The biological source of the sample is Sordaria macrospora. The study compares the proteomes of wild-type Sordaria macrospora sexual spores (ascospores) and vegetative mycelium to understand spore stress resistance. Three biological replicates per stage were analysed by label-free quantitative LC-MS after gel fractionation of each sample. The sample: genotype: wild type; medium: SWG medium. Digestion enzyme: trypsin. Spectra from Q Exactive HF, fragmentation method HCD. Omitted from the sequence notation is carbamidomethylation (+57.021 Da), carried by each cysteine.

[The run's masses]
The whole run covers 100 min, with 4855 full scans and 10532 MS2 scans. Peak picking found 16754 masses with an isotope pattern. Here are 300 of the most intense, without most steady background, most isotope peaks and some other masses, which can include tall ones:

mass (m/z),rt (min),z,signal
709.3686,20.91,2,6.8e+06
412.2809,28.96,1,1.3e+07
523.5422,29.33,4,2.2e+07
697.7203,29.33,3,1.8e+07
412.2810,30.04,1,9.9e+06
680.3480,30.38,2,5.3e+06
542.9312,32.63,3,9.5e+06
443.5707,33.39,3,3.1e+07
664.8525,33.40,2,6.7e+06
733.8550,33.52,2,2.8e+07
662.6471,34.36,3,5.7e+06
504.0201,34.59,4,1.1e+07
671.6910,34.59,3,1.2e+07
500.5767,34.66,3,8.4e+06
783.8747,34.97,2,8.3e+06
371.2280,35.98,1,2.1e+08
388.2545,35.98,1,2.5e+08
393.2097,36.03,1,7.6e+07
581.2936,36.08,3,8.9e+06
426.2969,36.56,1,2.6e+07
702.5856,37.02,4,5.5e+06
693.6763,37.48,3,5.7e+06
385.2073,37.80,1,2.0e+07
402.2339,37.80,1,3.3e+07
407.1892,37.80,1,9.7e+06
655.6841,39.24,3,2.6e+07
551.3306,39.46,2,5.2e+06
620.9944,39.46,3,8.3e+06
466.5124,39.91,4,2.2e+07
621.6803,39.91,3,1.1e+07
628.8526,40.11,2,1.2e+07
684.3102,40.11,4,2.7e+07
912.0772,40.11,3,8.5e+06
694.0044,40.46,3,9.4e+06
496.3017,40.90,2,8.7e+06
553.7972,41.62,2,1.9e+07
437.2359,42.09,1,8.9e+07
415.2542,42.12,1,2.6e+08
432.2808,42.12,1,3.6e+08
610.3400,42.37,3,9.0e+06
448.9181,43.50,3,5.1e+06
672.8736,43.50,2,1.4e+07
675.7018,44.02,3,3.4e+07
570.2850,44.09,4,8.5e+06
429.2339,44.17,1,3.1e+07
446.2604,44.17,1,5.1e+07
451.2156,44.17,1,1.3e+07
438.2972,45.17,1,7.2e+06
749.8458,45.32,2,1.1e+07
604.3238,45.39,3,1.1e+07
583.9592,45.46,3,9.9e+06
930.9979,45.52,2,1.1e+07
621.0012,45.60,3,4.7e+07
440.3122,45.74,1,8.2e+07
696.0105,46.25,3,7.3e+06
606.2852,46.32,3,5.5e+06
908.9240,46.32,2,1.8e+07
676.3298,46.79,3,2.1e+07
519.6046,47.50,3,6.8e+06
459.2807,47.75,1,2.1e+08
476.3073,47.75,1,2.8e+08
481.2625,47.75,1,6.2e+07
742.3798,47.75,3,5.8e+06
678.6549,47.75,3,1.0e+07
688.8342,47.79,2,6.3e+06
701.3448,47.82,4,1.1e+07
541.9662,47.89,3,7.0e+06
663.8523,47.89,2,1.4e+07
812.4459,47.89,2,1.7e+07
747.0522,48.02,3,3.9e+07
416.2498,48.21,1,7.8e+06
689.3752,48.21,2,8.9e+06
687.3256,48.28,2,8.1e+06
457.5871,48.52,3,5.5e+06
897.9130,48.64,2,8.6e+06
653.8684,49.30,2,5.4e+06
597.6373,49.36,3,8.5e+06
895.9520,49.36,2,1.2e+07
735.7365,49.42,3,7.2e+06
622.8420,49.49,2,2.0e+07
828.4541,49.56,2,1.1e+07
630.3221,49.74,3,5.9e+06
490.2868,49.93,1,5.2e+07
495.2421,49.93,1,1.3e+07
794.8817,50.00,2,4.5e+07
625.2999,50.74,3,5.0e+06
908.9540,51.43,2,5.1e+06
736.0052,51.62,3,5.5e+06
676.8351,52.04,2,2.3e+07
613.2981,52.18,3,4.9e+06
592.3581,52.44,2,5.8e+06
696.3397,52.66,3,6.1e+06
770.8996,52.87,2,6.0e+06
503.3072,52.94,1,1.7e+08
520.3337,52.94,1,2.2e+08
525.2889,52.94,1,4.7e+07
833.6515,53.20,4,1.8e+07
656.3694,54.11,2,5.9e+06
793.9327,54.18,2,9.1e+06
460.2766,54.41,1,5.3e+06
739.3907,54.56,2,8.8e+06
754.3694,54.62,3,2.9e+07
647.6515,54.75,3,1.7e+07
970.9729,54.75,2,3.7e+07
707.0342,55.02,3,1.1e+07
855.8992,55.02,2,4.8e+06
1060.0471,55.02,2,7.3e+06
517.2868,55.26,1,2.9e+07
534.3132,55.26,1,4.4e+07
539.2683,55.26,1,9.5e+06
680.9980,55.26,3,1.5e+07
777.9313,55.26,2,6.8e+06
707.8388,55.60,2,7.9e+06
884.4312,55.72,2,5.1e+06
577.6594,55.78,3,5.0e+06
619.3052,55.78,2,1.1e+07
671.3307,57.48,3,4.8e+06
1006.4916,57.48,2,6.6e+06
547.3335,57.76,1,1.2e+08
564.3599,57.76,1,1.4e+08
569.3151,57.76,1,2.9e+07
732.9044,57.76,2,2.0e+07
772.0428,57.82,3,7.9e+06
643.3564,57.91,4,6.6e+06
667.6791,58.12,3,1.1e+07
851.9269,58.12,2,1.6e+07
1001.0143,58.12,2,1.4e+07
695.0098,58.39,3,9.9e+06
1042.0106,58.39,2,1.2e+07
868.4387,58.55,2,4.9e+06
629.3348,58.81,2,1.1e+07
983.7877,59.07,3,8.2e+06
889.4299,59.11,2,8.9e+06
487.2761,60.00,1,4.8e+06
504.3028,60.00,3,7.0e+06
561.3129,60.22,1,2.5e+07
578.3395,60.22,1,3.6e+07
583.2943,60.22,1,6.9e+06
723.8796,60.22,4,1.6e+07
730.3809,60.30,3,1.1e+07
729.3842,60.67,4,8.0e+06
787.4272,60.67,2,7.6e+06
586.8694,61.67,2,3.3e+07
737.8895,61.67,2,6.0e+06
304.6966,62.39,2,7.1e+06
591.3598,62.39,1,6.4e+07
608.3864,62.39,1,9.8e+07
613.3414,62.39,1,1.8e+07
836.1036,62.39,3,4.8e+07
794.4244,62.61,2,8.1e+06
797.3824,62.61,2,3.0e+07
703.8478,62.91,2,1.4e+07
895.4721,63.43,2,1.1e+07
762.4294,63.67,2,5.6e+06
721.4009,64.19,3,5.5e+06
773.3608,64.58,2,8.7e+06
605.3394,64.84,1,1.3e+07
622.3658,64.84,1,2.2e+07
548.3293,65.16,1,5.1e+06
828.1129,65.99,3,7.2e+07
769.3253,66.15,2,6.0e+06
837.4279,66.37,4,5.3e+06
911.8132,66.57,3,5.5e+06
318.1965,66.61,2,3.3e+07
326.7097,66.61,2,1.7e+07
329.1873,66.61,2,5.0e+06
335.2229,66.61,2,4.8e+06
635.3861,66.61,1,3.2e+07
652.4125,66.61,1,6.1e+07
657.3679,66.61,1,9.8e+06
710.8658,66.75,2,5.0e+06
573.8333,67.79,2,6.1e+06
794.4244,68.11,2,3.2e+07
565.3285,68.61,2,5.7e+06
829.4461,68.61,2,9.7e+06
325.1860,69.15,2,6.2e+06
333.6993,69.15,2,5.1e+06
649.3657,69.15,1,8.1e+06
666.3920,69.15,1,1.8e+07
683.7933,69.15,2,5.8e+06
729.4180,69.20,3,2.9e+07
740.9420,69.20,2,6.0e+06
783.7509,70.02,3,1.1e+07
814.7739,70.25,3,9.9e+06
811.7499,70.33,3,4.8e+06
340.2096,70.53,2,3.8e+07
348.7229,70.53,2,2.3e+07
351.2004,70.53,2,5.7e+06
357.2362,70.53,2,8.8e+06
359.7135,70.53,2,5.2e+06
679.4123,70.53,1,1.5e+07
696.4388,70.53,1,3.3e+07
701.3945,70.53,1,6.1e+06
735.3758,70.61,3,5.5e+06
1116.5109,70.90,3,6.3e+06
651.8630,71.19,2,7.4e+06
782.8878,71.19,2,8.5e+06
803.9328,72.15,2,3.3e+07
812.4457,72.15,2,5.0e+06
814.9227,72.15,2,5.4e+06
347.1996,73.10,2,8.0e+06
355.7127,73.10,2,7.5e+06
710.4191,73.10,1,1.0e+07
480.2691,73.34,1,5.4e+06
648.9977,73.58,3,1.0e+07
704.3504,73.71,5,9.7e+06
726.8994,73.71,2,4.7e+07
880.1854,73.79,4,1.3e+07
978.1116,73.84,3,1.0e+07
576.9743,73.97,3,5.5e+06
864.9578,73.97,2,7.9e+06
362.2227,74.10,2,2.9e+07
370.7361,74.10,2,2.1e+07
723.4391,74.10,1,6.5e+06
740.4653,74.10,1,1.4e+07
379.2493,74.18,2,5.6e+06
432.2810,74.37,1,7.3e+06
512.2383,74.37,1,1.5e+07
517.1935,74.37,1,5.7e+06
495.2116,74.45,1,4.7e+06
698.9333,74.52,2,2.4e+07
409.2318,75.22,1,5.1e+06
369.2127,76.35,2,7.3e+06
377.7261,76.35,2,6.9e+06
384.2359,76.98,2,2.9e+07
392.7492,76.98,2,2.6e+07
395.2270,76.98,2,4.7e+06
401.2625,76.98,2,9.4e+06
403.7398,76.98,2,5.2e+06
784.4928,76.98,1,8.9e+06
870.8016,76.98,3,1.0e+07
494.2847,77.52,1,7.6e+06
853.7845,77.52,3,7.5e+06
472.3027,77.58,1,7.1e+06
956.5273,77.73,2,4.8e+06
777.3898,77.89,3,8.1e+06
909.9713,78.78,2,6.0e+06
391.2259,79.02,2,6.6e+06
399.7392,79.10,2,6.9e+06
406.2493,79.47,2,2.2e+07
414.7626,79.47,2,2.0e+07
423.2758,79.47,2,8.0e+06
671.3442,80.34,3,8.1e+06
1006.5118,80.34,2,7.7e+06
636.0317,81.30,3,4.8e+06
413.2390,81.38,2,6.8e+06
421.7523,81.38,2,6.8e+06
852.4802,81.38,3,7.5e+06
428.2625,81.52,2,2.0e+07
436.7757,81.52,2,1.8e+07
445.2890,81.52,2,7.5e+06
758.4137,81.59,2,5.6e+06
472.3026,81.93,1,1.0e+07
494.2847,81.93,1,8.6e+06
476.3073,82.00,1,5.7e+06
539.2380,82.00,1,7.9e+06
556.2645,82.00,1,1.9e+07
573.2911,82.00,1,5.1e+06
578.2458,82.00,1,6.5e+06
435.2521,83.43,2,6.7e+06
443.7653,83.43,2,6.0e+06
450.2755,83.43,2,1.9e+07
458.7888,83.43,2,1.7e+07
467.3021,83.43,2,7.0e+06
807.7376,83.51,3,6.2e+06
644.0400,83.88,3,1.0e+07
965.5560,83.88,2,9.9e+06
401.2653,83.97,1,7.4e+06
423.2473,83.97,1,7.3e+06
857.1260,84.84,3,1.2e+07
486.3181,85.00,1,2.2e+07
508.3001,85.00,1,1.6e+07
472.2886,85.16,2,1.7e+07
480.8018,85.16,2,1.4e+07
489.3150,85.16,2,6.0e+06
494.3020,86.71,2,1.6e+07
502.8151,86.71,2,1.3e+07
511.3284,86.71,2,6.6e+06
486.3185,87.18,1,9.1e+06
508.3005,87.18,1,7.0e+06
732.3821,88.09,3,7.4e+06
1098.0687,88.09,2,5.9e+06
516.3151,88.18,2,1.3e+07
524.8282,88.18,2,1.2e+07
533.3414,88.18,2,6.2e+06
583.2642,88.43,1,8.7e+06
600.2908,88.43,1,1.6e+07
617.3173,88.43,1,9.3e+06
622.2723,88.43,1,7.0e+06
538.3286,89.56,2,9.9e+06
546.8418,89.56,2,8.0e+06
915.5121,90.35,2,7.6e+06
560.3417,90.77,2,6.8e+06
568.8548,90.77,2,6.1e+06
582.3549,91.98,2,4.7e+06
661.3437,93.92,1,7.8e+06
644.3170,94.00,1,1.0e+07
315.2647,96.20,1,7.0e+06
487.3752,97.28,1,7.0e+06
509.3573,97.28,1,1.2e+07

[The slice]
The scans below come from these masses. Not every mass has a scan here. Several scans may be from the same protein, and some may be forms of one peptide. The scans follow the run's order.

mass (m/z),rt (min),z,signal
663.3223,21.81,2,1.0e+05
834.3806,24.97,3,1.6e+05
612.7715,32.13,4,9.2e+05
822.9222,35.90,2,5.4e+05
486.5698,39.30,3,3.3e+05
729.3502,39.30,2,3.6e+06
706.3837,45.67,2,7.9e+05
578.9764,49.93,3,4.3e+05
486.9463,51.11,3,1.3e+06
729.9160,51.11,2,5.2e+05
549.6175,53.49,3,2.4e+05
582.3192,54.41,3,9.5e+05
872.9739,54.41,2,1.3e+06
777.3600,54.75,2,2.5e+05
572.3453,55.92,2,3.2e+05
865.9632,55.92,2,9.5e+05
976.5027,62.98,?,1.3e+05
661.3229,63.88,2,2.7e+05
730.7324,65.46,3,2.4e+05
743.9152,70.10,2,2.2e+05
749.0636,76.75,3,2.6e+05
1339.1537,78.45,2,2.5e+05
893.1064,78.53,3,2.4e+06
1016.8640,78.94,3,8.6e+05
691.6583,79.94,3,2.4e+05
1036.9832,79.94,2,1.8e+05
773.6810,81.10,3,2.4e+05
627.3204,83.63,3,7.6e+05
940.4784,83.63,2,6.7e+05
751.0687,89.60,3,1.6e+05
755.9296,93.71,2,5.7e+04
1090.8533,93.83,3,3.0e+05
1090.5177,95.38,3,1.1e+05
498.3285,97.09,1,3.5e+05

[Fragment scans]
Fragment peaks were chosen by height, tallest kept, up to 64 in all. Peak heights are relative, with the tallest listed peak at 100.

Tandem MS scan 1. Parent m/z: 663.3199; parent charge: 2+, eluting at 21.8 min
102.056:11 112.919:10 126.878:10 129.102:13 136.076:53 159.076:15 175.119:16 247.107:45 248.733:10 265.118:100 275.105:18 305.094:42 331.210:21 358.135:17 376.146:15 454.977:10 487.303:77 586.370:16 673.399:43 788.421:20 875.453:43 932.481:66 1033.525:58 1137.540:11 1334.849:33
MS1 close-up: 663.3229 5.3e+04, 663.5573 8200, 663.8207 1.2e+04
Matches:
  EYTGSDSVGVGVR (prob. 0.99)
Peaks accounted for:
102.056: a1
136.076: immonium Y
159.076: internal-TG
175.119: y1
265.118: a2
275.105: b2-H2O
331.210: y3
376.146: b3-H2O
487.303: y5
586.370: y6
673.399: y7
788.421: y8
875.453: y9
932.481: y10
1033.525: y11

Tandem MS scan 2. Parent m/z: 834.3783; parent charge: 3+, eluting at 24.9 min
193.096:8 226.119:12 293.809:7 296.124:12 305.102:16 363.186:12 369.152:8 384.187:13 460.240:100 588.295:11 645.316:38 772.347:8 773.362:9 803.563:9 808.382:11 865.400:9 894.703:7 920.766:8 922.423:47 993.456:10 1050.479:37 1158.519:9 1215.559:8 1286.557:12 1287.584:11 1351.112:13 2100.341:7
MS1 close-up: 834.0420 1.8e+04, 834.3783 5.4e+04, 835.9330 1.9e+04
Matches:
  APSQPQYASGGGGAGYGAGGYGGAPSEK via the M+2 peak (prob. 0.90)
Peaks accounted for:
226.119: internal-QP
363.186: y3
384.187: b4
460.240: y4
588.295: y6
645.316: y7
808.382: y8
865.400: y9
922.423: y10
993.456: y11
1050.479: y12
1158.519: b13
1286.557: b15

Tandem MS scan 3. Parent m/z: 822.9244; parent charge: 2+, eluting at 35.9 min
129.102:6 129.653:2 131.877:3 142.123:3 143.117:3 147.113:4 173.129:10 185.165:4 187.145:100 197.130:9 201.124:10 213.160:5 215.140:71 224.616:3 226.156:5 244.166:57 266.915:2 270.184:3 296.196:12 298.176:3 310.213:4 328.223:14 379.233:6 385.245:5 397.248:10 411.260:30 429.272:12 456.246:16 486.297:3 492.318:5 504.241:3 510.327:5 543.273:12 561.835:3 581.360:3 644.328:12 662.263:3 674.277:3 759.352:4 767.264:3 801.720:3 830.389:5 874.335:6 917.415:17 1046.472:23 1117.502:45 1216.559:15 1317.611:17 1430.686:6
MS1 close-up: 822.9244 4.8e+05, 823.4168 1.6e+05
Matches:
  TILTVAESADTSPDPK (prob. 0.99)
Peaks accounted for:
129.102: y1-H2O
147.113: y1
173.129: internal-TV-CO
187.145: a2
197.130: b2-H2O
201.124: internal-TV
215.140: b2
226.156: y2-H2O
244.166: y2
310.213: b3-H2O
328.223: b3
385.245: internal-LTVA
411.260: b4-H2O
429.272: b4
456.246: y4
510.327: b5-H2O
543.273: y5
581.360: b6-H2O
644.328: y6
759.352: y7
830.389: y8
917.415: y9
1046.472: y10
1117.502: y11
1216.559: y12
1317.611: y13
1430.686: y14

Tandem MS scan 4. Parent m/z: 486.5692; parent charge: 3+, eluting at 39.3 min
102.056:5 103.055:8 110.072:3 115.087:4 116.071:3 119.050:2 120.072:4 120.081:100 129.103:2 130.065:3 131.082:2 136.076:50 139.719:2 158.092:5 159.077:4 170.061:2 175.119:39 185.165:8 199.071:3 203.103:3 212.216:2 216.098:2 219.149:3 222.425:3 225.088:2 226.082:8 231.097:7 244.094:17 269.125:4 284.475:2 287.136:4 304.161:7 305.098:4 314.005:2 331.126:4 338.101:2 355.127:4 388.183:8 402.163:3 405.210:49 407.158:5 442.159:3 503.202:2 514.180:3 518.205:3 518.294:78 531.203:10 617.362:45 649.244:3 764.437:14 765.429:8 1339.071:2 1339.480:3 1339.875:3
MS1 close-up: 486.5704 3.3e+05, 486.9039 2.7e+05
Matches:
  ASENEYFVITER (prob. 0.99)
Peaks accounted for:
102.056: immonium E
120.081: immonium F
131.082: a2
136.076: immonium Y
158.092: y1-NH3
159.077: b2
175.119: y1
203.103: internal-TE-CO
216.098: internal-EN-CO
226.082: internal-EN-H2O
231.097: internal-TE
244.094: internal-EN
287.136: y2-NH3
304.161: y2
331.126: internal-SEN
388.183: y3-NH3
402.163: b4
405.210: y3
407.158: internal-NEY
514.180: b5-NH3
518.294: y4
531.203: b5
617.362: y5
764.437: y6

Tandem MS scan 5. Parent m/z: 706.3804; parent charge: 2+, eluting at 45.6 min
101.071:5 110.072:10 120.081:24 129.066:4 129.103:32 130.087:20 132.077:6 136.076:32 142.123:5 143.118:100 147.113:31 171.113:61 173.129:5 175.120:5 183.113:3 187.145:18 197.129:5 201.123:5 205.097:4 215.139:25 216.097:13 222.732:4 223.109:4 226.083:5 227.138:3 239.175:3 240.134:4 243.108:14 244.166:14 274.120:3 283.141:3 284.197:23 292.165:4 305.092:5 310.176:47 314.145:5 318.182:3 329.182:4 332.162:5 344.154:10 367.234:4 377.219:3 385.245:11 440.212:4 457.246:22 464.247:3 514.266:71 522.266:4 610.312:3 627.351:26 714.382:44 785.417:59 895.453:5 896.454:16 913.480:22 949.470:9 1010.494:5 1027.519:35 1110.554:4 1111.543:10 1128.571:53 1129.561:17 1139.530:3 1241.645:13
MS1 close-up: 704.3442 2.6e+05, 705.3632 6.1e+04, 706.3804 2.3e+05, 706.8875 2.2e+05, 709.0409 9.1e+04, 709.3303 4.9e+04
Matches:
  GILTNQASIGFYK (prob. 0.99)
Peaks accounted for:
101.071: immonium Q
120.081: immonium F
129.103: y1-H2O
130.087: y1-NH3
136.076: immonium Y
143.118: a2
147.113: y1
171.113: b2
173.129: internal-SI-CO
183.113: internal-SI-H2O
187.145: internal-LT-CO
197.129: internal-LT-H2O
201.123: internal-SI
205.097: internal-GF
215.139: internal-LT
216.097: internal-TN
243.108: internal-NQ
284.197: b3
292.165: y2-H2O
310.176: y2
314.145: internal-NQA
318.182: internal-IGF
329.182: internal-LTN
344.154: internal-TNQ
367.234: b4-H2O
385.245: b4
457.246: y3
514.266: y4
627.351: b6
714.382: y6
785.417: b8
896.454: y8-NH3
913.480: y8
1010.494: y9-NH3
1027.519: y9
1110.554: y10-H2O
1111.543: y10-NH3
1128.571: y10
1241.645: y11

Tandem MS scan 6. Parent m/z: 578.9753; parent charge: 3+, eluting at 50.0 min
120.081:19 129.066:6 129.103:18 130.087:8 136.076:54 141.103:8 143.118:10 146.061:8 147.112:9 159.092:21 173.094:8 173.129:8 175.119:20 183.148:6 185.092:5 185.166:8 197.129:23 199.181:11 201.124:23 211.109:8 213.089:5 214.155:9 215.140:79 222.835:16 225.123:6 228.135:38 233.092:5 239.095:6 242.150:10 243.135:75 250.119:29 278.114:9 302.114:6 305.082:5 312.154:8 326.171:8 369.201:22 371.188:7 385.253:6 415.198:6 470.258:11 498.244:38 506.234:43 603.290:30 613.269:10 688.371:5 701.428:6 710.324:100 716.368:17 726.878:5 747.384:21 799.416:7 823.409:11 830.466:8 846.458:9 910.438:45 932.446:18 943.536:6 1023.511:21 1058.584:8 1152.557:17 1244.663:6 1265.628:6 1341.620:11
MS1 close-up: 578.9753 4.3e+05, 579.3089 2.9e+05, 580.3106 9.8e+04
Matches:
  LEVQIEISLPDEHGR (prob. 0.99)
Peaks accounted for:
173.129: internal-IS-CO
175.119: y1
185.092: internal-PD-CO
201.124: internal-IS
213.089: internal-PD
214.155: internal-QI-CO
215.140: a2
225.123: b2-H2O
228.135: internal-VQ
242.150: internal-QI
243.135: b2
326.171: internal-LPD
369.201: y3
470.258: b4
498.244: y4
613.269: y5
710.324: y6
823.409: y7
910.438: y8
1023.511: y9
1152.557: y10
1265.628: y11

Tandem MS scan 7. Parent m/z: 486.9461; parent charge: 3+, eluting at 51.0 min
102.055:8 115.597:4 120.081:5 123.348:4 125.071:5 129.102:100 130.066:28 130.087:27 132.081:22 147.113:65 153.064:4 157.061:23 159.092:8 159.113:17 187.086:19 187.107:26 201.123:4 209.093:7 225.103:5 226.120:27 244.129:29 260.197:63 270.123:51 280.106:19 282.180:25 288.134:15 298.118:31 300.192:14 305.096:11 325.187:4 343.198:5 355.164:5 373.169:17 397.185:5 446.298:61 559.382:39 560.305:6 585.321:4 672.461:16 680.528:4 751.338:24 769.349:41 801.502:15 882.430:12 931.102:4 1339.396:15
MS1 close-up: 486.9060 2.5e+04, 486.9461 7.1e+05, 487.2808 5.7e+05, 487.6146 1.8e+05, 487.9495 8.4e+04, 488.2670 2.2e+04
Matches:
  EWVDKEIISVIK (prob. 0.99)
Peaks accounted for:
102.055: a1
129.102: y1-H2O
130.087: y1-NH3
147.113: y1
159.092: immonium W
159.113: internal-SV-CO
187.107: internal-SV
201.123: internal-IS
244.129: internal-DK
260.197: y2
282.180: internal-ISV-H2O
288.134: a2
298.118: b2-H2O
300.192: internal-ISV
343.198: internal-VDK
355.164: internal-DKE-H2O
373.169: internal-DKE
397.185: b3-H2O
446.298: y4
559.382: y5
672.461: y6
769.349: b6-H2O
801.502: y7
882.430: b7-H2O

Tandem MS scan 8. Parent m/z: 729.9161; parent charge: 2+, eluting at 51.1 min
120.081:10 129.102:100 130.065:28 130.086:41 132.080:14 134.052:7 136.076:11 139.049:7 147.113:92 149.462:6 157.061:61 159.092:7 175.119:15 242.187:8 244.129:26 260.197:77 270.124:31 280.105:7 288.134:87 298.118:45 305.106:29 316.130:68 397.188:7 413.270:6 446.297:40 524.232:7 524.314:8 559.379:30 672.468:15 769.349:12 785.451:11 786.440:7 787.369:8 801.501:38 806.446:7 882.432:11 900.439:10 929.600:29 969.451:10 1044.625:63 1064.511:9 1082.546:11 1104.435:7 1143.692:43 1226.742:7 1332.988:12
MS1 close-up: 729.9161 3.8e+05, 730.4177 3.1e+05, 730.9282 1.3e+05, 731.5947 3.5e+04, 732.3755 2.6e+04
Same neutral mass as scan 7, at another charge and at about the same time. Shared peaks include scan 7's y1, y2, y4, y5, y6 and y7.
Matches:
  EWVDKEIISVIK (prob. 0.99)
Peaks accounted for:
129.102: y1-H2O
130.086: y1-NH3
147.113: y1
159.092: immonium W
242.187: y2-H2O
244.129: internal-DK
260.197: y2
288.134: a2
298.118: b2-H2O
316.130: b2
397.188: b3-H2O
446.297: y4
559.379: y5
672.468: y6
769.349: b6-H2O
787.369: b6
801.501: y7
882.432: b7-H2O
900.439: b7
929.600: y8
1044.625: y9
1082.546: b9-H2O
1143.692: y10

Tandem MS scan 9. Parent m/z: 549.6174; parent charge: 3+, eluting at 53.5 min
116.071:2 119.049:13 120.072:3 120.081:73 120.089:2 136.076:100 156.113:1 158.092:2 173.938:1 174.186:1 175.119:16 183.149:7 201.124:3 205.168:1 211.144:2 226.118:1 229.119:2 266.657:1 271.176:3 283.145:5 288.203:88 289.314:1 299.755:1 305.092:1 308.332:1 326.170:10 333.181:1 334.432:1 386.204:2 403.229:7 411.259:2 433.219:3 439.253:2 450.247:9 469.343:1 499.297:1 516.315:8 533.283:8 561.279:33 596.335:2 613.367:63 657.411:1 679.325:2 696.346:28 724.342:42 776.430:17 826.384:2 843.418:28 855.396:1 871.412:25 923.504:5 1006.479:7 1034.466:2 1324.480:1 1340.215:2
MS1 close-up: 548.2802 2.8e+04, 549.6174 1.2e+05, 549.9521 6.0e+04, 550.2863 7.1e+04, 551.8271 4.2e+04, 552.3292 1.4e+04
Matches:
  REFQYFYPLDIR (prob. 0.99)
Peaks accounted for:
120.081: immonium F
136.076: immonium Y
158.092: y1-NH3
175.119: y1
183.149: internal-PL-CO
201.124: internal-LD-CO
211.144: internal-PL
229.119: internal-LD
271.176: y2-NH3
288.203: y2
326.170: internal-PLD
386.204: y3-NH3
403.229: y3
433.219: b3
439.253: internal-PLDI
516.315: y4
533.283: a4
561.279: b4
596.335: y5-NH3
613.367: y5
696.346: a5
724.342: b5
776.430: y6
843.418: a6
871.412: b6
923.504: y7
1006.479: a7
1034.466: b7

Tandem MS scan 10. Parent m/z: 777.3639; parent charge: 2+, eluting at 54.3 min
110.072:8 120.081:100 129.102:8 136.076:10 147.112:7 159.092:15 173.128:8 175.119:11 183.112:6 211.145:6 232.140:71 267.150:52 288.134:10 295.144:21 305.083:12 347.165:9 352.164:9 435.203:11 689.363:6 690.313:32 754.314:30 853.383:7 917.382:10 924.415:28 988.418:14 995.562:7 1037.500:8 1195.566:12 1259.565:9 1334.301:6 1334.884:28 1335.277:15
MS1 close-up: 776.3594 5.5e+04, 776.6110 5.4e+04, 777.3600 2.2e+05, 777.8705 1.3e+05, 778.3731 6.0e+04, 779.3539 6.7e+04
Matches:
  FFGTIAYPYM[+15.9949]N[+0.9840]GR (prob. 0.99)
Peaks accounted for:
120.081: immonium F
136.076: immonium Y
175.119: y1
232.140: y2
267.150: a2
295.144: b2
347.165: y3
352.164: b3
435.203: b4-H2O
754.314: y6
853.383: y7-CH4SO
917.382: y7
924.415: y8-CH4SO
988.418: y8
1037.500: y9-CH4SO
1195.566: y11-CH4SO
1259.565: y11

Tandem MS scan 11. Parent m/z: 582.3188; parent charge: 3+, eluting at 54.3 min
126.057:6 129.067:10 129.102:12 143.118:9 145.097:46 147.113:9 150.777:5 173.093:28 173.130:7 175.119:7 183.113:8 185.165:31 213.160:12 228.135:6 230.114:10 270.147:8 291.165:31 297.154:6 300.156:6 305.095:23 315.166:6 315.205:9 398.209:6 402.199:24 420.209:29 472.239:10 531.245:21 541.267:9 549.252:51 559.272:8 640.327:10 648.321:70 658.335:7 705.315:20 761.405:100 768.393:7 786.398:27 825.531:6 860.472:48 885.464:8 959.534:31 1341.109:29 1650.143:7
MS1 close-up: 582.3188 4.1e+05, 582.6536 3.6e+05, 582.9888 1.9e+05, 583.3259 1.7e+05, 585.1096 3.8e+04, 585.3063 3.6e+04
Matches:
  TAGLESVQVVLVEEGSK (prob. 0.99)
Peaks accounted for:
129.067: internal-AG
129.102: y1-H2O
145.097: a2
147.113: y1
173.093: b2
185.165: internal-VL-CO
213.160: internal-VL
228.135: internal-VQ
230.114: b3
291.165: y3
297.154: internal-SVQ-H2O
300.156: internal-GLE
315.166: internal-SVQ
402.199: y4-H2O
420.209: y4
472.239: b5
531.245: y5-H2O
541.267: b6-H2O
549.252: y5
559.272: b6
640.327: b7-H2O
648.321: y6
658.335: b7
761.405: y7
768.393: b8-H2O
786.398: b8
860.472: y8
885.464: b9
959.534: y9

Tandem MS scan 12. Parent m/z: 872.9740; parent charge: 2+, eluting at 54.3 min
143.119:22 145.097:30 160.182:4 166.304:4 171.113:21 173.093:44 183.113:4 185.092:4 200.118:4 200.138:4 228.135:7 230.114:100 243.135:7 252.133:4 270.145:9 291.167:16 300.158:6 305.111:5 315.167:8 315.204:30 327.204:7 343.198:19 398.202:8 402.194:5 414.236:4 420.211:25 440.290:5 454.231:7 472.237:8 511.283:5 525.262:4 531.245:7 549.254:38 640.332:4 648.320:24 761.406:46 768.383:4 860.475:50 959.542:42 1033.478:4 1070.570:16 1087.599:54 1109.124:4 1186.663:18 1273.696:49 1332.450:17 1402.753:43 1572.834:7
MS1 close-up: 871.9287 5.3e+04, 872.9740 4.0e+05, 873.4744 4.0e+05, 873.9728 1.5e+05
The same neutral mass as scan 11, at another charge and at about the same time. Shared peaks include that scan's b5, y3, y4, y5, y6, y7, y8 and y9.
Matches:
  TAGLESVQVVLVEEGSK (prob. 0.99)
Peaks accounted for:
143.119: internal-GL-CO
145.097: a2
171.113: internal-GL
173.093: b2
200.138: internal-VQ-CO
228.135: internal-VQ
230.114: b3
243.135: internal-LE
291.167: y3
300.158: internal-GLE
315.167: internal-SVQ
315.204: a4
327.204: internal-VQV
343.198: b4
402.194: y4-H2O
414.236: internal-SVQV
420.211: y4
440.290: internal-QVVL
454.231: b5-H2O
472.237: b5
531.245: y5-H2O
549.254: y5
640.332: b7-H2O
648.320: y6
761.406: y7
768.383: b8-H2O
860.475: y8
959.542: y9
1070.570: y10-NH3
1087.599: y10
1186.663: y11
1273.696: y12
1402.753: y13
1572.834: y15

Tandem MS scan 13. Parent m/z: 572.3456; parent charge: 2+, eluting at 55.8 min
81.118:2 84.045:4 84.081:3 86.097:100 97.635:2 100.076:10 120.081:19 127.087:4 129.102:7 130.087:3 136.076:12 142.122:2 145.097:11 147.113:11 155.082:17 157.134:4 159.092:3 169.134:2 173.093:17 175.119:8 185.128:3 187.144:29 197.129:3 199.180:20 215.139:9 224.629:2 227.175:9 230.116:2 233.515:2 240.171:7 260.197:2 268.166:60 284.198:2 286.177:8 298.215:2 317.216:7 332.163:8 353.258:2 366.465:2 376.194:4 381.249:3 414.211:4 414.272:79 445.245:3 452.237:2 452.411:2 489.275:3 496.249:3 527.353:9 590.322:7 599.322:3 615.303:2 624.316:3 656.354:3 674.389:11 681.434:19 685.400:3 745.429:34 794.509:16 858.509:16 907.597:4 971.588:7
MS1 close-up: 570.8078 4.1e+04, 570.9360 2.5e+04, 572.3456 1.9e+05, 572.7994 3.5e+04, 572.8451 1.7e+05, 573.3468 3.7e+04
Matches:
  ATLLAM[+15.9949]IPGLK (prob. 0.99)
Peaks accounted for:
84.081: immonium K-NH3
86.097: immonium L/I
129.102: y1-H2O
130.087: y1-NH3
145.097: a2
147.113: y1
155.082: b2-H2O
157.134: internal-LA-CO
173.093: b2
185.128: internal-LA
187.144: internal-TL-CO
197.129: internal-TL-H2O
199.180: internal-LL-CO
215.139: internal-TL
227.175: internal-LL
260.197: y2
268.166: b3-H2O
286.177: b3
298.215: internal-LLA
317.216: y3
332.163: internal-LAM[+15.9949]
381.249: b4-H2O
414.272: y4
445.245: internal-LLAM[+15.9949]
527.353: y5
599.322: b6-H2O
674.389: y6
745.429: y7
794.509: y8-CH4SO
858.509: y8
907.597: y9-CH4SO
971.588: y9

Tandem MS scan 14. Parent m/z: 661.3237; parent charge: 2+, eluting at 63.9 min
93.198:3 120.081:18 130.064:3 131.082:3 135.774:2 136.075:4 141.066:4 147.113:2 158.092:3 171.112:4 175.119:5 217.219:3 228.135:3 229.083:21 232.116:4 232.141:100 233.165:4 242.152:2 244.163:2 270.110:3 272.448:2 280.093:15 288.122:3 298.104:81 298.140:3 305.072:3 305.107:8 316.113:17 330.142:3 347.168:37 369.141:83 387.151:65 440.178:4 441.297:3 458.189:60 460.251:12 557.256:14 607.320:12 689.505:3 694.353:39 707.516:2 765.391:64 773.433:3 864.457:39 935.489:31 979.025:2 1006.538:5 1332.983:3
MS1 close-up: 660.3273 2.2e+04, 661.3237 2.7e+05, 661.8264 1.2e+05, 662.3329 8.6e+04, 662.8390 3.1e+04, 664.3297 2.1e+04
Matches:
  DEALQAFSEK[+27.9949]R (prob. 0.85)
Peaks accounted for:
120.081: immonium F
158.092: y1-NH3
175.119: y1
288.122: a3
298.104: b3-H2O
316.113: b3
460.251: y3
557.256: b5
694.353: y5
765.391: y6
1006.538: y8

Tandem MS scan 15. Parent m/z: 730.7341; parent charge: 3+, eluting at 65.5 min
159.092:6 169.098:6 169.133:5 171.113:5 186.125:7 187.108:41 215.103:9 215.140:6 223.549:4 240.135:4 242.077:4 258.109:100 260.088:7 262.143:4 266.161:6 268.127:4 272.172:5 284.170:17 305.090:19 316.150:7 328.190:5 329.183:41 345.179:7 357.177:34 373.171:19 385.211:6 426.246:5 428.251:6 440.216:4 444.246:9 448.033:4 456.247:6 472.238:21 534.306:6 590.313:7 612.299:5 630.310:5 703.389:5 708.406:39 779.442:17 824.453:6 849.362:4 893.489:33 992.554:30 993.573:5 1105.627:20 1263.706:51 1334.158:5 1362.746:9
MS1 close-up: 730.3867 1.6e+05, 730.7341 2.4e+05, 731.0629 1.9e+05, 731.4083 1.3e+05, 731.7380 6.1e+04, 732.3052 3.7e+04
Matches:
  AADVVGSDLVGTLVNAPLS[+27.9949]VHK (prob. 0.35)
Peaks accounted for:
169.098: internal-AP
187.108: internal-DV-CO
215.103: internal-DV
215.140: internal-TL
242.077: internal-GSD-H2O
258.109: b3
260.088: internal-GSD
266.161: y2-H2O
284.170: y2
316.150: internal-SDL
329.183: a4
357.177: b4
373.171: internal-GSDL
385.211: internal-ADVV
428.251: a5
456.247: b5
708.406: y6
779.442: y7
893.489: y8
992.554: y9
1263.706: y12

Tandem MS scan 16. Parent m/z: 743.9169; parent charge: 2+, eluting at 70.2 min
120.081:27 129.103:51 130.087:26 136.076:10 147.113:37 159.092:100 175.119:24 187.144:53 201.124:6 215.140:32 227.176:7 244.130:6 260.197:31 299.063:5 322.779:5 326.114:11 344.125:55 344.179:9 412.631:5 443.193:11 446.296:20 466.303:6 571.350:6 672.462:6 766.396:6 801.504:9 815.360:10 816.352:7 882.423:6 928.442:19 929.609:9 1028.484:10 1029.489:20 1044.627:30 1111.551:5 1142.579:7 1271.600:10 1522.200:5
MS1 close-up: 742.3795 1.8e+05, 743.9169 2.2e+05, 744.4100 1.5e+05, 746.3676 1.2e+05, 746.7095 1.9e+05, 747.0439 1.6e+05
Compared with scan 8, the neutral mass is about 28.00 Da heavier. Shared peaks include that scan's y1, y2, y4, y6, y7, y8 and y9. Shifted by that mass: that scan's b2 to 344.125, b6 to 815.360, b7 to 928.442.
Matches:
  [+27.9949]-EWVDKEIISVIK (prob. 0.85)
Peaks accounted for:
129.103: y1-H2O
130.087: y1-NH3
147.113: y1
159.092: immonium W
201.124: internal-IS
227.176: internal-II
244.130: internal-DK
260.197: y2
326.114: b2-H2O
344.125: b2
443.193: b3
446.296: y4
672.462: y6
801.504: y7
815.360: b6
928.442: b7
929.609: y8
1044.627: y9
1111.551: b9-NH3

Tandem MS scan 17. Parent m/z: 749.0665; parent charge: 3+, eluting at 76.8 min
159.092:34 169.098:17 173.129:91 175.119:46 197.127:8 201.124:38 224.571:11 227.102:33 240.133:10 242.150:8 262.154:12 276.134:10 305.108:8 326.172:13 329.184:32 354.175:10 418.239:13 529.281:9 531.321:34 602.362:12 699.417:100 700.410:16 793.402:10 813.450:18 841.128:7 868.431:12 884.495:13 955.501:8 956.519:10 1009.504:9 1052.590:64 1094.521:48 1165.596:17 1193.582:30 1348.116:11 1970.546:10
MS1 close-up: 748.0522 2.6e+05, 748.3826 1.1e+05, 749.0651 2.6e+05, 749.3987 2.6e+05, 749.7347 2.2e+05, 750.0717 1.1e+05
Matches:
  SIQFALWPEVPAANPALTAAR and a sodium ion in place of a proton (+21.982 Da), position not fixed by the fragments (prob. 0.90)
Peaks accounted for:
159.092: immonium W
169.098: internal-PA
173.129: a2
175.119: y1
197.127: internal-VP
201.124: b2
240.133: internal-PAA
242.150: internal-IQ
276.134: internal-QF
329.184: b3
354.175: internal-PAAN
418.239: y4
529.281: b5-H2O
531.321: y5
602.362: y6
699.417: y7
793.402: y15^2+
813.450: y8
884.495: y9
1052.590: y11
1094.521: b9
1165.596: a10
1193.582: b10

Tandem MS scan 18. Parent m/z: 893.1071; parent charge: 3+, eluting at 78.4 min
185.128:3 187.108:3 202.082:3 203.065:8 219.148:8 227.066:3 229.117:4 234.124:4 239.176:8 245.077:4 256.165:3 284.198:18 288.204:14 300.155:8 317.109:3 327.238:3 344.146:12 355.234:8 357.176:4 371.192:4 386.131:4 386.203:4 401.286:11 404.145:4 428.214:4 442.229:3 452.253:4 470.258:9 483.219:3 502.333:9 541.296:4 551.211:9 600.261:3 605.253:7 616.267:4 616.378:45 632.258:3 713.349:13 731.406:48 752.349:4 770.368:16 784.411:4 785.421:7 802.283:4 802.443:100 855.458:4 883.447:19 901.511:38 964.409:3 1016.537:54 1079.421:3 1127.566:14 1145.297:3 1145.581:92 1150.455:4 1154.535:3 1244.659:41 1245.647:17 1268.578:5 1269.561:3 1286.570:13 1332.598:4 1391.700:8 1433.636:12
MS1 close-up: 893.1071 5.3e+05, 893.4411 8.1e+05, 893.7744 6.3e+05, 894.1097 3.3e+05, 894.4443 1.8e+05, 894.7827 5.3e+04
Matches:
  VALADAGDGISDSNFVEDVADNTILR (prob. 0.99)
Peaks accounted for:
185.128: internal-AL
202.082: internal-SN
203.065: internal-SD
227.066: internal-ED-H2O
229.117: internal-VE
245.077: internal-ED
256.165: internal-ALA
284.198: b3
288.204: y2
300.155: internal-LAD
317.109: internal-DSN
327.238: a4
344.146: internal-VED
355.234: b4
371.192: internal-ALAD
401.286: y3
452.253: b5-H2O
470.258: b5
502.333: y4
541.296: b6
616.378: y5
713.349: b8
731.406: y6
752.349: b9-H2O
770.368: b9
785.421: y7-NH3
802.443: y7
855.458: a10
883.447: b10
901.511: y8
1016.537: y9
1127.566: y10-H2O
1145.581: y10
1154.535: b13-H2O
1244.659: y11
1268.578: b14-H2O
1269.561: b14-NH3
1286.570: b14
1391.700: y12
1433.636: b15

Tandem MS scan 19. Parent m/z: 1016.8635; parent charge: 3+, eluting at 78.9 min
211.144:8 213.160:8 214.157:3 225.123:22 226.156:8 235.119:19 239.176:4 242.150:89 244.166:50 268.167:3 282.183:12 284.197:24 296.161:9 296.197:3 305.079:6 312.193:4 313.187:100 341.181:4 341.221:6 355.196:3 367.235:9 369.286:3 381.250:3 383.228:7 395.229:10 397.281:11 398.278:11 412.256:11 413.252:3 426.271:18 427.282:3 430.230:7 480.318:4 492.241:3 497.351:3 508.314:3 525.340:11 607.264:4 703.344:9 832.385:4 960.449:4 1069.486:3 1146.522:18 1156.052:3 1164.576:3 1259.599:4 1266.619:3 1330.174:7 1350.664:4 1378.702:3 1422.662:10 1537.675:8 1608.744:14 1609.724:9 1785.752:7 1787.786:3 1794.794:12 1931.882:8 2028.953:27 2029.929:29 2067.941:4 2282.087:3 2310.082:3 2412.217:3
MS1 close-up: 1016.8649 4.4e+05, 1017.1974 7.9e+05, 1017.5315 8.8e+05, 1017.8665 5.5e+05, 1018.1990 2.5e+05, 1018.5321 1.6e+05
Matches:
  LQALVITPIAPHWADYIWQECLGEPK (prob. 0.99)
Peaks accounted for:
211.144: internal-PI
213.160: internal-LV
214.157: a2
225.123: b2-NH3
226.156: y2-H2O
235.119: internal-PH
242.150: b2
244.166: y2
282.183: internal-PIA
284.197: internal-ALV
296.161: b3-NH3
312.193: internal-ITP
313.187: b3
355.196: y3-H2O
383.228: internal-TPIA
397.281: internal-ALVI
398.278: a4
412.256: internal-QALV
426.271: b4
430.230: y4
508.314: b5-NH3
525.340: b5
607.264: internal-PHWAD
703.344: y6
832.385: y7
960.449: y8
1146.522: y9
1259.599: y10
1330.174: b23-NH3^2+
1422.662: y11
1537.675: y12
1608.744: y13
1794.794: y14
1931.882: y15
2028.953: y16
2310.082: y19

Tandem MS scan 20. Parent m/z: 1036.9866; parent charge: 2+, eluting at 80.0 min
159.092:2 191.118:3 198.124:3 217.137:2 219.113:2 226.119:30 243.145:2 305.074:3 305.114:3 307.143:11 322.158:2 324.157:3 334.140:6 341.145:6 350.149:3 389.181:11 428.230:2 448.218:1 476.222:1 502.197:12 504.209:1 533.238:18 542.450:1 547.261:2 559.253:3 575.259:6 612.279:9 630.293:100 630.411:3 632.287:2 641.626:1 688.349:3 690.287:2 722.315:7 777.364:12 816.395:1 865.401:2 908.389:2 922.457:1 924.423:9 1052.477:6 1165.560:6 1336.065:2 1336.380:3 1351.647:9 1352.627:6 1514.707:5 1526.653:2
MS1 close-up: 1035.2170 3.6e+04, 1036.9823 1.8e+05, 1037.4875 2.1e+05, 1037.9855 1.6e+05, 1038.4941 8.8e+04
Matches:
  FADPQYWLQFFPPECK (prob. 0.99)
Peaks accounted for:
159.092: immonium W
191.118: a2
198.124: internal-PQ-CO
219.113: b2
226.119: internal-PQ
307.143: y2
324.157: internal-PPE
334.140: b3
341.145: internal-DPQ
350.149: internal-YW
389.181: internal-PQY
428.230: internal-WLQ
504.209: internal-DPQY
533.238: y4
559.253: b5
575.259: internal-PQYW
612.279: y5-H2O
630.293: y5
688.349: internal-PQYWL
722.315: b6
777.364: y6
908.389: b7
924.423: y7
1052.477: y8
1165.560: y9
1351.647: y10
1514.707: y11

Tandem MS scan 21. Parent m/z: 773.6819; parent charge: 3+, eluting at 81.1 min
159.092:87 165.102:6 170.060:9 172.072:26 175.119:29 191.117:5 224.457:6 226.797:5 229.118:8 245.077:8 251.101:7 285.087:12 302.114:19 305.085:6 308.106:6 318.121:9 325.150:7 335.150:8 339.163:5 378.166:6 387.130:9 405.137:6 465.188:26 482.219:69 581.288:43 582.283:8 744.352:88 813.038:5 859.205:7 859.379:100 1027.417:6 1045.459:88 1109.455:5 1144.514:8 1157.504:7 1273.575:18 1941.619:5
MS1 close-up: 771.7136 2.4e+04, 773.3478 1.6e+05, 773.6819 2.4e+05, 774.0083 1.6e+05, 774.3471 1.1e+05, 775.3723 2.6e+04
Matches:
  GNIGAEQM[+15.9949]IDEVWDYVFCR via the M+1 peak (prob. 0.98)
Peaks accounted for:
159.092: immonium W
172.072: b2
175.119: y1
229.118: internal-ID
245.077: internal-DE
302.114: internal-WD
308.106: internal-FC
318.121: y2-NH3
325.150: b4-NH3
335.150: y2
378.166: internal-DYV
465.188: y3-NH3
482.219: y3
581.288: y4
744.352: y5
859.379: y6
1045.459: b10
1273.575: b12

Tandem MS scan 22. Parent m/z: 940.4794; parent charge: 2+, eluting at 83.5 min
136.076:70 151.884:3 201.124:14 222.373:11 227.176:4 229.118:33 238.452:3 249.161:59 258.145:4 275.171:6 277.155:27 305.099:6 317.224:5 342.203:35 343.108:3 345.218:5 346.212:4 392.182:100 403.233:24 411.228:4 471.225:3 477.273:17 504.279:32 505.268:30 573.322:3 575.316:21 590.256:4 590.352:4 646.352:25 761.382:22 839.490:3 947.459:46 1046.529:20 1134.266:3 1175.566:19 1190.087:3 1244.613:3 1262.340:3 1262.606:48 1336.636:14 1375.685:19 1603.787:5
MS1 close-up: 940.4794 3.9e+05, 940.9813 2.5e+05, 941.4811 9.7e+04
Matches:
  YIDLLSEVWDAATGAQK (prob. 0.99)
Peaks accounted for:
136.076: immonium Y
201.124: internal-LS
227.176: internal-LL
229.118: internal-ID
249.161: a2
258.145: y2-NH3
275.171: y2
277.155: b2
342.203: internal-IDL
346.212: y3
392.182: b3
403.233: y4
477.273: a4
504.279: y5
505.268: b4
575.316: y6
646.352: y7
761.382: y8
947.459: y9
1046.529: y10
1175.566: y11
1262.606: y12
1375.685: y13
1603.787: y15

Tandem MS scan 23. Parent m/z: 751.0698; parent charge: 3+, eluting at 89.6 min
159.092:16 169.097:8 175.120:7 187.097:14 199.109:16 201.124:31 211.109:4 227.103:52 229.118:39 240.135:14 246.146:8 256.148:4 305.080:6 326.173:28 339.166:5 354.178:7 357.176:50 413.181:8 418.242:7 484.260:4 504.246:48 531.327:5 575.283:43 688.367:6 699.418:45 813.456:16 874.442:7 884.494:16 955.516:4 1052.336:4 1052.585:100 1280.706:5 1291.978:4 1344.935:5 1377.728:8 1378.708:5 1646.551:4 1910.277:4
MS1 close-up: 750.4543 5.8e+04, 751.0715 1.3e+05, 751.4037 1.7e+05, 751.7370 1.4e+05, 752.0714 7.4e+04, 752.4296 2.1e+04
Compared with scan 17, the neutral mass is about 6.01 Da heavier. Shared peaks include scan 17's y1, y4, y5, y7, y8, y9 and y11.
Matches:
  [+27.9949]-SIQFALWPEVPAANPALTAAR (prob. 0.90)
Peaks accounted for:
159.092: immonium W
169.097: internal-PA
175.120: y1
199.109: internal-PE-CO
201.124: a2
211.109: b2-H2O
227.103: internal-PE
229.118: b2
240.135: internal-PAA
326.173: internal-PEV
339.166: b3-H2O
354.178: internal-PAAN
357.176: b3
413.181: internal-WPE
418.242: y4
504.246: b4
531.327: y5
575.283: b5
688.367: b6
699.418: y7
813.456: y8
874.442: b7
884.494: y9
955.516: y10
1052.585: y11
1280.706: y13
1377.728: y14

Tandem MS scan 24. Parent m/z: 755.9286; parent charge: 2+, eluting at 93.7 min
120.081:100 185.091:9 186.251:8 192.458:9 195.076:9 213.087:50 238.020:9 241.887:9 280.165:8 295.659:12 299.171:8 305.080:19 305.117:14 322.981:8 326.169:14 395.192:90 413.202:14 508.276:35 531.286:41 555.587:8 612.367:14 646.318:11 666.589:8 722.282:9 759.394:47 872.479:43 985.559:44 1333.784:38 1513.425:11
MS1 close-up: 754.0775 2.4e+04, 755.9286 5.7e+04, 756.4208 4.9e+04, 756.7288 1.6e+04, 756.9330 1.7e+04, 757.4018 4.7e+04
Matches:
  [+27.9949]-SPLSLLIIDNLER (prob. 0.85)
Peaks accounted for:
185.091: a2
195.076: b2-H2O
213.087: b2
326.169: b3
395.192: b4-H2O
413.202: b4
508.276: b5-H2O
531.286: y4
646.318: y5
759.394: y6
872.479: y7
985.559: y8

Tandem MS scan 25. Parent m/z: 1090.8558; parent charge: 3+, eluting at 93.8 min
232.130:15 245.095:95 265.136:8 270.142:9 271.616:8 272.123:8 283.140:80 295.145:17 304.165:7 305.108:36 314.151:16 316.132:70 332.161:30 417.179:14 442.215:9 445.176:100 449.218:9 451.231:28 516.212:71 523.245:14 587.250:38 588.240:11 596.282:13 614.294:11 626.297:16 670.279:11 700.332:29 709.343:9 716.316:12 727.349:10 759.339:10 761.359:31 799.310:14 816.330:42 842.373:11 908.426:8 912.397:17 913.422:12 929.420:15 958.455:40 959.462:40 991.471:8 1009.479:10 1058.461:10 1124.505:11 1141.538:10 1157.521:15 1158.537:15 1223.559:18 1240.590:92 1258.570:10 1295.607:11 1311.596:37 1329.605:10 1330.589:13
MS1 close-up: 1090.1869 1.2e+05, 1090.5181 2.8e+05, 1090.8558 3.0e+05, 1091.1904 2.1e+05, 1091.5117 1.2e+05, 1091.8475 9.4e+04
Matches:
  DLTNGGEEIEVTAPM[+15.9949]AEAALPGQPSFFFTNV via the M+2 peak (prob. 0.90)
Peaks accounted for:
232.130: y2
270.142: internal-TAP
272.123: internal-AEA
283.140: internal-PGQ
316.132: internal-APM[+15.9949]
417.179: internal-TAPM[+15.9949]
516.212: internal-PM[+15.9949]AEA
799.310: b8-NH3
816.330: b8
929.420: b9
958.455: y8
959.462: y8 M+1
1058.461: b10
1157.521: b11
1223.559: y11-NH3
1240.590: y11
1258.570: b12
1311.596: b13-H2O
1329.605: b13

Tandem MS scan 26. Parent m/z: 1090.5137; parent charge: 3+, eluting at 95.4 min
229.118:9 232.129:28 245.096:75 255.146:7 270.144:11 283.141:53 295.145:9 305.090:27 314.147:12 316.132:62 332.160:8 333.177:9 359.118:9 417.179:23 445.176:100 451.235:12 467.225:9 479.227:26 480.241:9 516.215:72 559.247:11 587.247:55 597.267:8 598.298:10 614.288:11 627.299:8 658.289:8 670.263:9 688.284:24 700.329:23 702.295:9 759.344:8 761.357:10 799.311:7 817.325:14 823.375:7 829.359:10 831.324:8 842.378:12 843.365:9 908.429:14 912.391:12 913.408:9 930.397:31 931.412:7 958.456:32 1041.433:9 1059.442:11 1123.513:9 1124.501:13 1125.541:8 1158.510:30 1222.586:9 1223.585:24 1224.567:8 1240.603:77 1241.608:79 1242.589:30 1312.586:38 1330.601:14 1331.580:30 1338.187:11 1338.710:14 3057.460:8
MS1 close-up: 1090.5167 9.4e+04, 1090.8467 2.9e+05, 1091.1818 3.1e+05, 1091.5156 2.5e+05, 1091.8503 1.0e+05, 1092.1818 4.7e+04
Matches:
  DLTN[+0.9840]GGEEIEVTAPM[+15.9949]AEAALPGQPSFFFTNV (prob. 0.80)
Peaks accounted for:
229.118: b2
232.129: y2
270.144: internal-TAP
283.141: internal-PGQ
314.147: internal-PSF-H2O
316.132: internal-APM[+15.9949]
332.160: internal-PSF
333.177: y3
359.118: internal-N[+0.9840]GGE
417.179: internal-TAPM[+15.9949]
445.176: internal-PM[+15.9949]AE
467.225: internal-PGQPS
479.227: internal-PSFF
480.241: y4
516.215: internal-PM[+15.9949]AEA
587.247: internal-PM[+15.9949]AEAA
614.288: internal-PGQPSF
670.263: b7-H2O
688.284: b7
799.311: b8-H2O
817.325: b8
912.391: b9-H2O
930.397: b9
958.456: y8
1041.433: b10-H2O
1059.442: b10
1125.541: y10-H2O
1158.510: b11
1222.586: y11-H2O
1223.585: y11-NH3
1240.603: y11
1241.608: y11 M+1
1312.586: b13-H2O
1330.601: b13

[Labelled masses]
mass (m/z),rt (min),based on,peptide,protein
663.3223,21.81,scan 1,EYTGSDSVGVGVR,Vesicular-fusion protein SEC18 (A0A8S8ZSB8)
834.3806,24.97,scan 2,APSQPQYASGGGGAGYGAGGYGGAPSEK via the M+2 peak,Vesicular-fusion protein SEC18 (A0A8S8ZSB8)
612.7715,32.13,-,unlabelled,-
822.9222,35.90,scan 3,TILTVAESADTSPDPK,Vesicular-fusion protein SEC18 (A0A8S8ZSB8)
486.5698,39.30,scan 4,ASENEYFVITER,leucine--tRNA ligase (A0A8S8ZKG9)
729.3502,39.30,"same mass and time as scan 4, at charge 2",ASENEYFVITER,leucine--tRNA ligase (A0A8S8ZKG9)
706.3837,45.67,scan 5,GILTNQASIGFYK,Vesicular-fusion protein SEC18 (A0A8S8ZSB8)
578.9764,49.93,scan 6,LEVQIEISLPDEHGR,Vesicular-fusion protein SEC18 (A0A8S8ZSB8)
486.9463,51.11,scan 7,EWVDKEIISVIK,leucine--tRNA ligase (A0A8S8ZKG9)
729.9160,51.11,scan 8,EWVDKEIISVIK,leucine--tRNA ligase (A0A8S8ZKG9)
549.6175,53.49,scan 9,REFQYFYPLDIR,leucine--tRNA ligase (A0A8S8ZKG9)
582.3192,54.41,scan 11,TAGLESVQVVLVEEGSK,leucine--tRNA ligase (A0A8S8ZKG9)
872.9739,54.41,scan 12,TAGLESVQVVLVEEGSK,leucine--tRNA ligase (A0A8S8ZKG9)
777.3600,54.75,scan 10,FFGTIAYPYM[+15.9949]N[+0.9840]GR,leucine--tRNA ligase (A0A8S8ZKG9)
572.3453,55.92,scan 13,ATLLAM[+15.9949]IPGLK,leucine--tRNA ligase (A0A8S8ZKG9)
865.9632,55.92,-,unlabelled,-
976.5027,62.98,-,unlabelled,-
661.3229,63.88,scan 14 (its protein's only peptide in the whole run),DEALQAFSEK[+27.9949]R,Uncharacterized protein (A0A8S8ZE80) (rests on one peptide)
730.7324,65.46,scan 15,AADVVGSDLVGTLVNAPLS[+27.9949]VHK (only a guess),"leucine--tRNA ligase (A0A8S8ZKG9), if the peptide is right"
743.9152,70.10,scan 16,[+27.9949]-EWVDKEIISVIK,leucine--tRNA ligase (A0A8S8ZKG9)
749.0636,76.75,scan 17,"SIQFALWPEVPAANPALTAAR plus a sodium ion in place of a proton (+21.982 Da), site not determined",leucine--tRNA ligase (A0A8S8ZKG9)
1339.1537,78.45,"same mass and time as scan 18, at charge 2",VALADAGDGISDSNFVEDVADNTILR,leucine--tRNA ligase (A0A8S8ZKG9)
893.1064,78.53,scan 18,VALADAGDGISDSNFVEDVADNTILR,leucine--tRNA ligase (A0A8S8ZKG9)
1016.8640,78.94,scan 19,LQALVITPIAPHWADYIWQECLGEPK,leucine--tRNA ligase (A0A8S8ZKG9)
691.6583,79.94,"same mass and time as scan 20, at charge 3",FADPQYWLQFFPPECK,leucine--tRNA ligase (A0A8S8ZKG9)
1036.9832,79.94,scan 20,FADPQYWLQFFPPECK,leucine--tRNA ligase (A0A8S8ZKG9)
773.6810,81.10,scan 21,GNIGAEQM[+15.9949]IDEVWDYVFCR via the M+1 peak,leucine--tRNA ligase (A0A8S8ZKG9)
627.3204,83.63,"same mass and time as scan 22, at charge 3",YIDLLSEVWDAATGAQK,leucine--tRNA ligase (A0A8S8ZKG9)
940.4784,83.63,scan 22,YIDLLSEVWDAATGAQK,leucine--tRNA ligase (A0A8S8ZKG9)
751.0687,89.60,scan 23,[+27.9949]-SIQFALWPEVPAANPALTAAR,leucine--tRNA ligase (A0A8S8ZKG9)
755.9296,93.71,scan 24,[+27.9949]-SPLSLLIIDNLER,Vesicular-fusion protein SEC18 (A0A8S8ZSB8)
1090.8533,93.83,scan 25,DLTNGGEEIEVTAPM[+15.9949]AEAALPGQPSFFFTNV via the M+2 peak,leucine--tRNA ligase (A0A8S8ZKG9)
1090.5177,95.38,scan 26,DLTN[+0.9840]GGEEIEVTAPM[+15.9949]AEAALPGQPSFFFTNV (uncertain),"leucine--tRNA ligase (A0A8S8ZKG9), if the peptide is right"
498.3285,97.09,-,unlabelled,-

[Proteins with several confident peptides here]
- Scans 1, 2, 3, 5, 6 and 24: 6 peptides of Vesicular-fusion protein SEC18 (SMACR_08261, A0A8S8ZSB8). These scans cover residues 51-78, 289-301, 503-517, 708-720 and 815-843 of its 860 residues.
- Scans 4, 7, 8, 9, 10, 11, 12, 13, 16, 17, 18, 19, 20, 21, 22, 23 and 25: 13 peptides of leucine--tRNA ligase (SMACR_08166, A0A8S8ZKG9). These scans cover residues 77-89, 211-226, 360-371, 460-471, 664-682, 705-716, 784-809, 899-945, 997-1013, 1063-1073, 1075-1091 and 1095-1125 of its 1125 residues. Scans 15 and 26 may belong here too.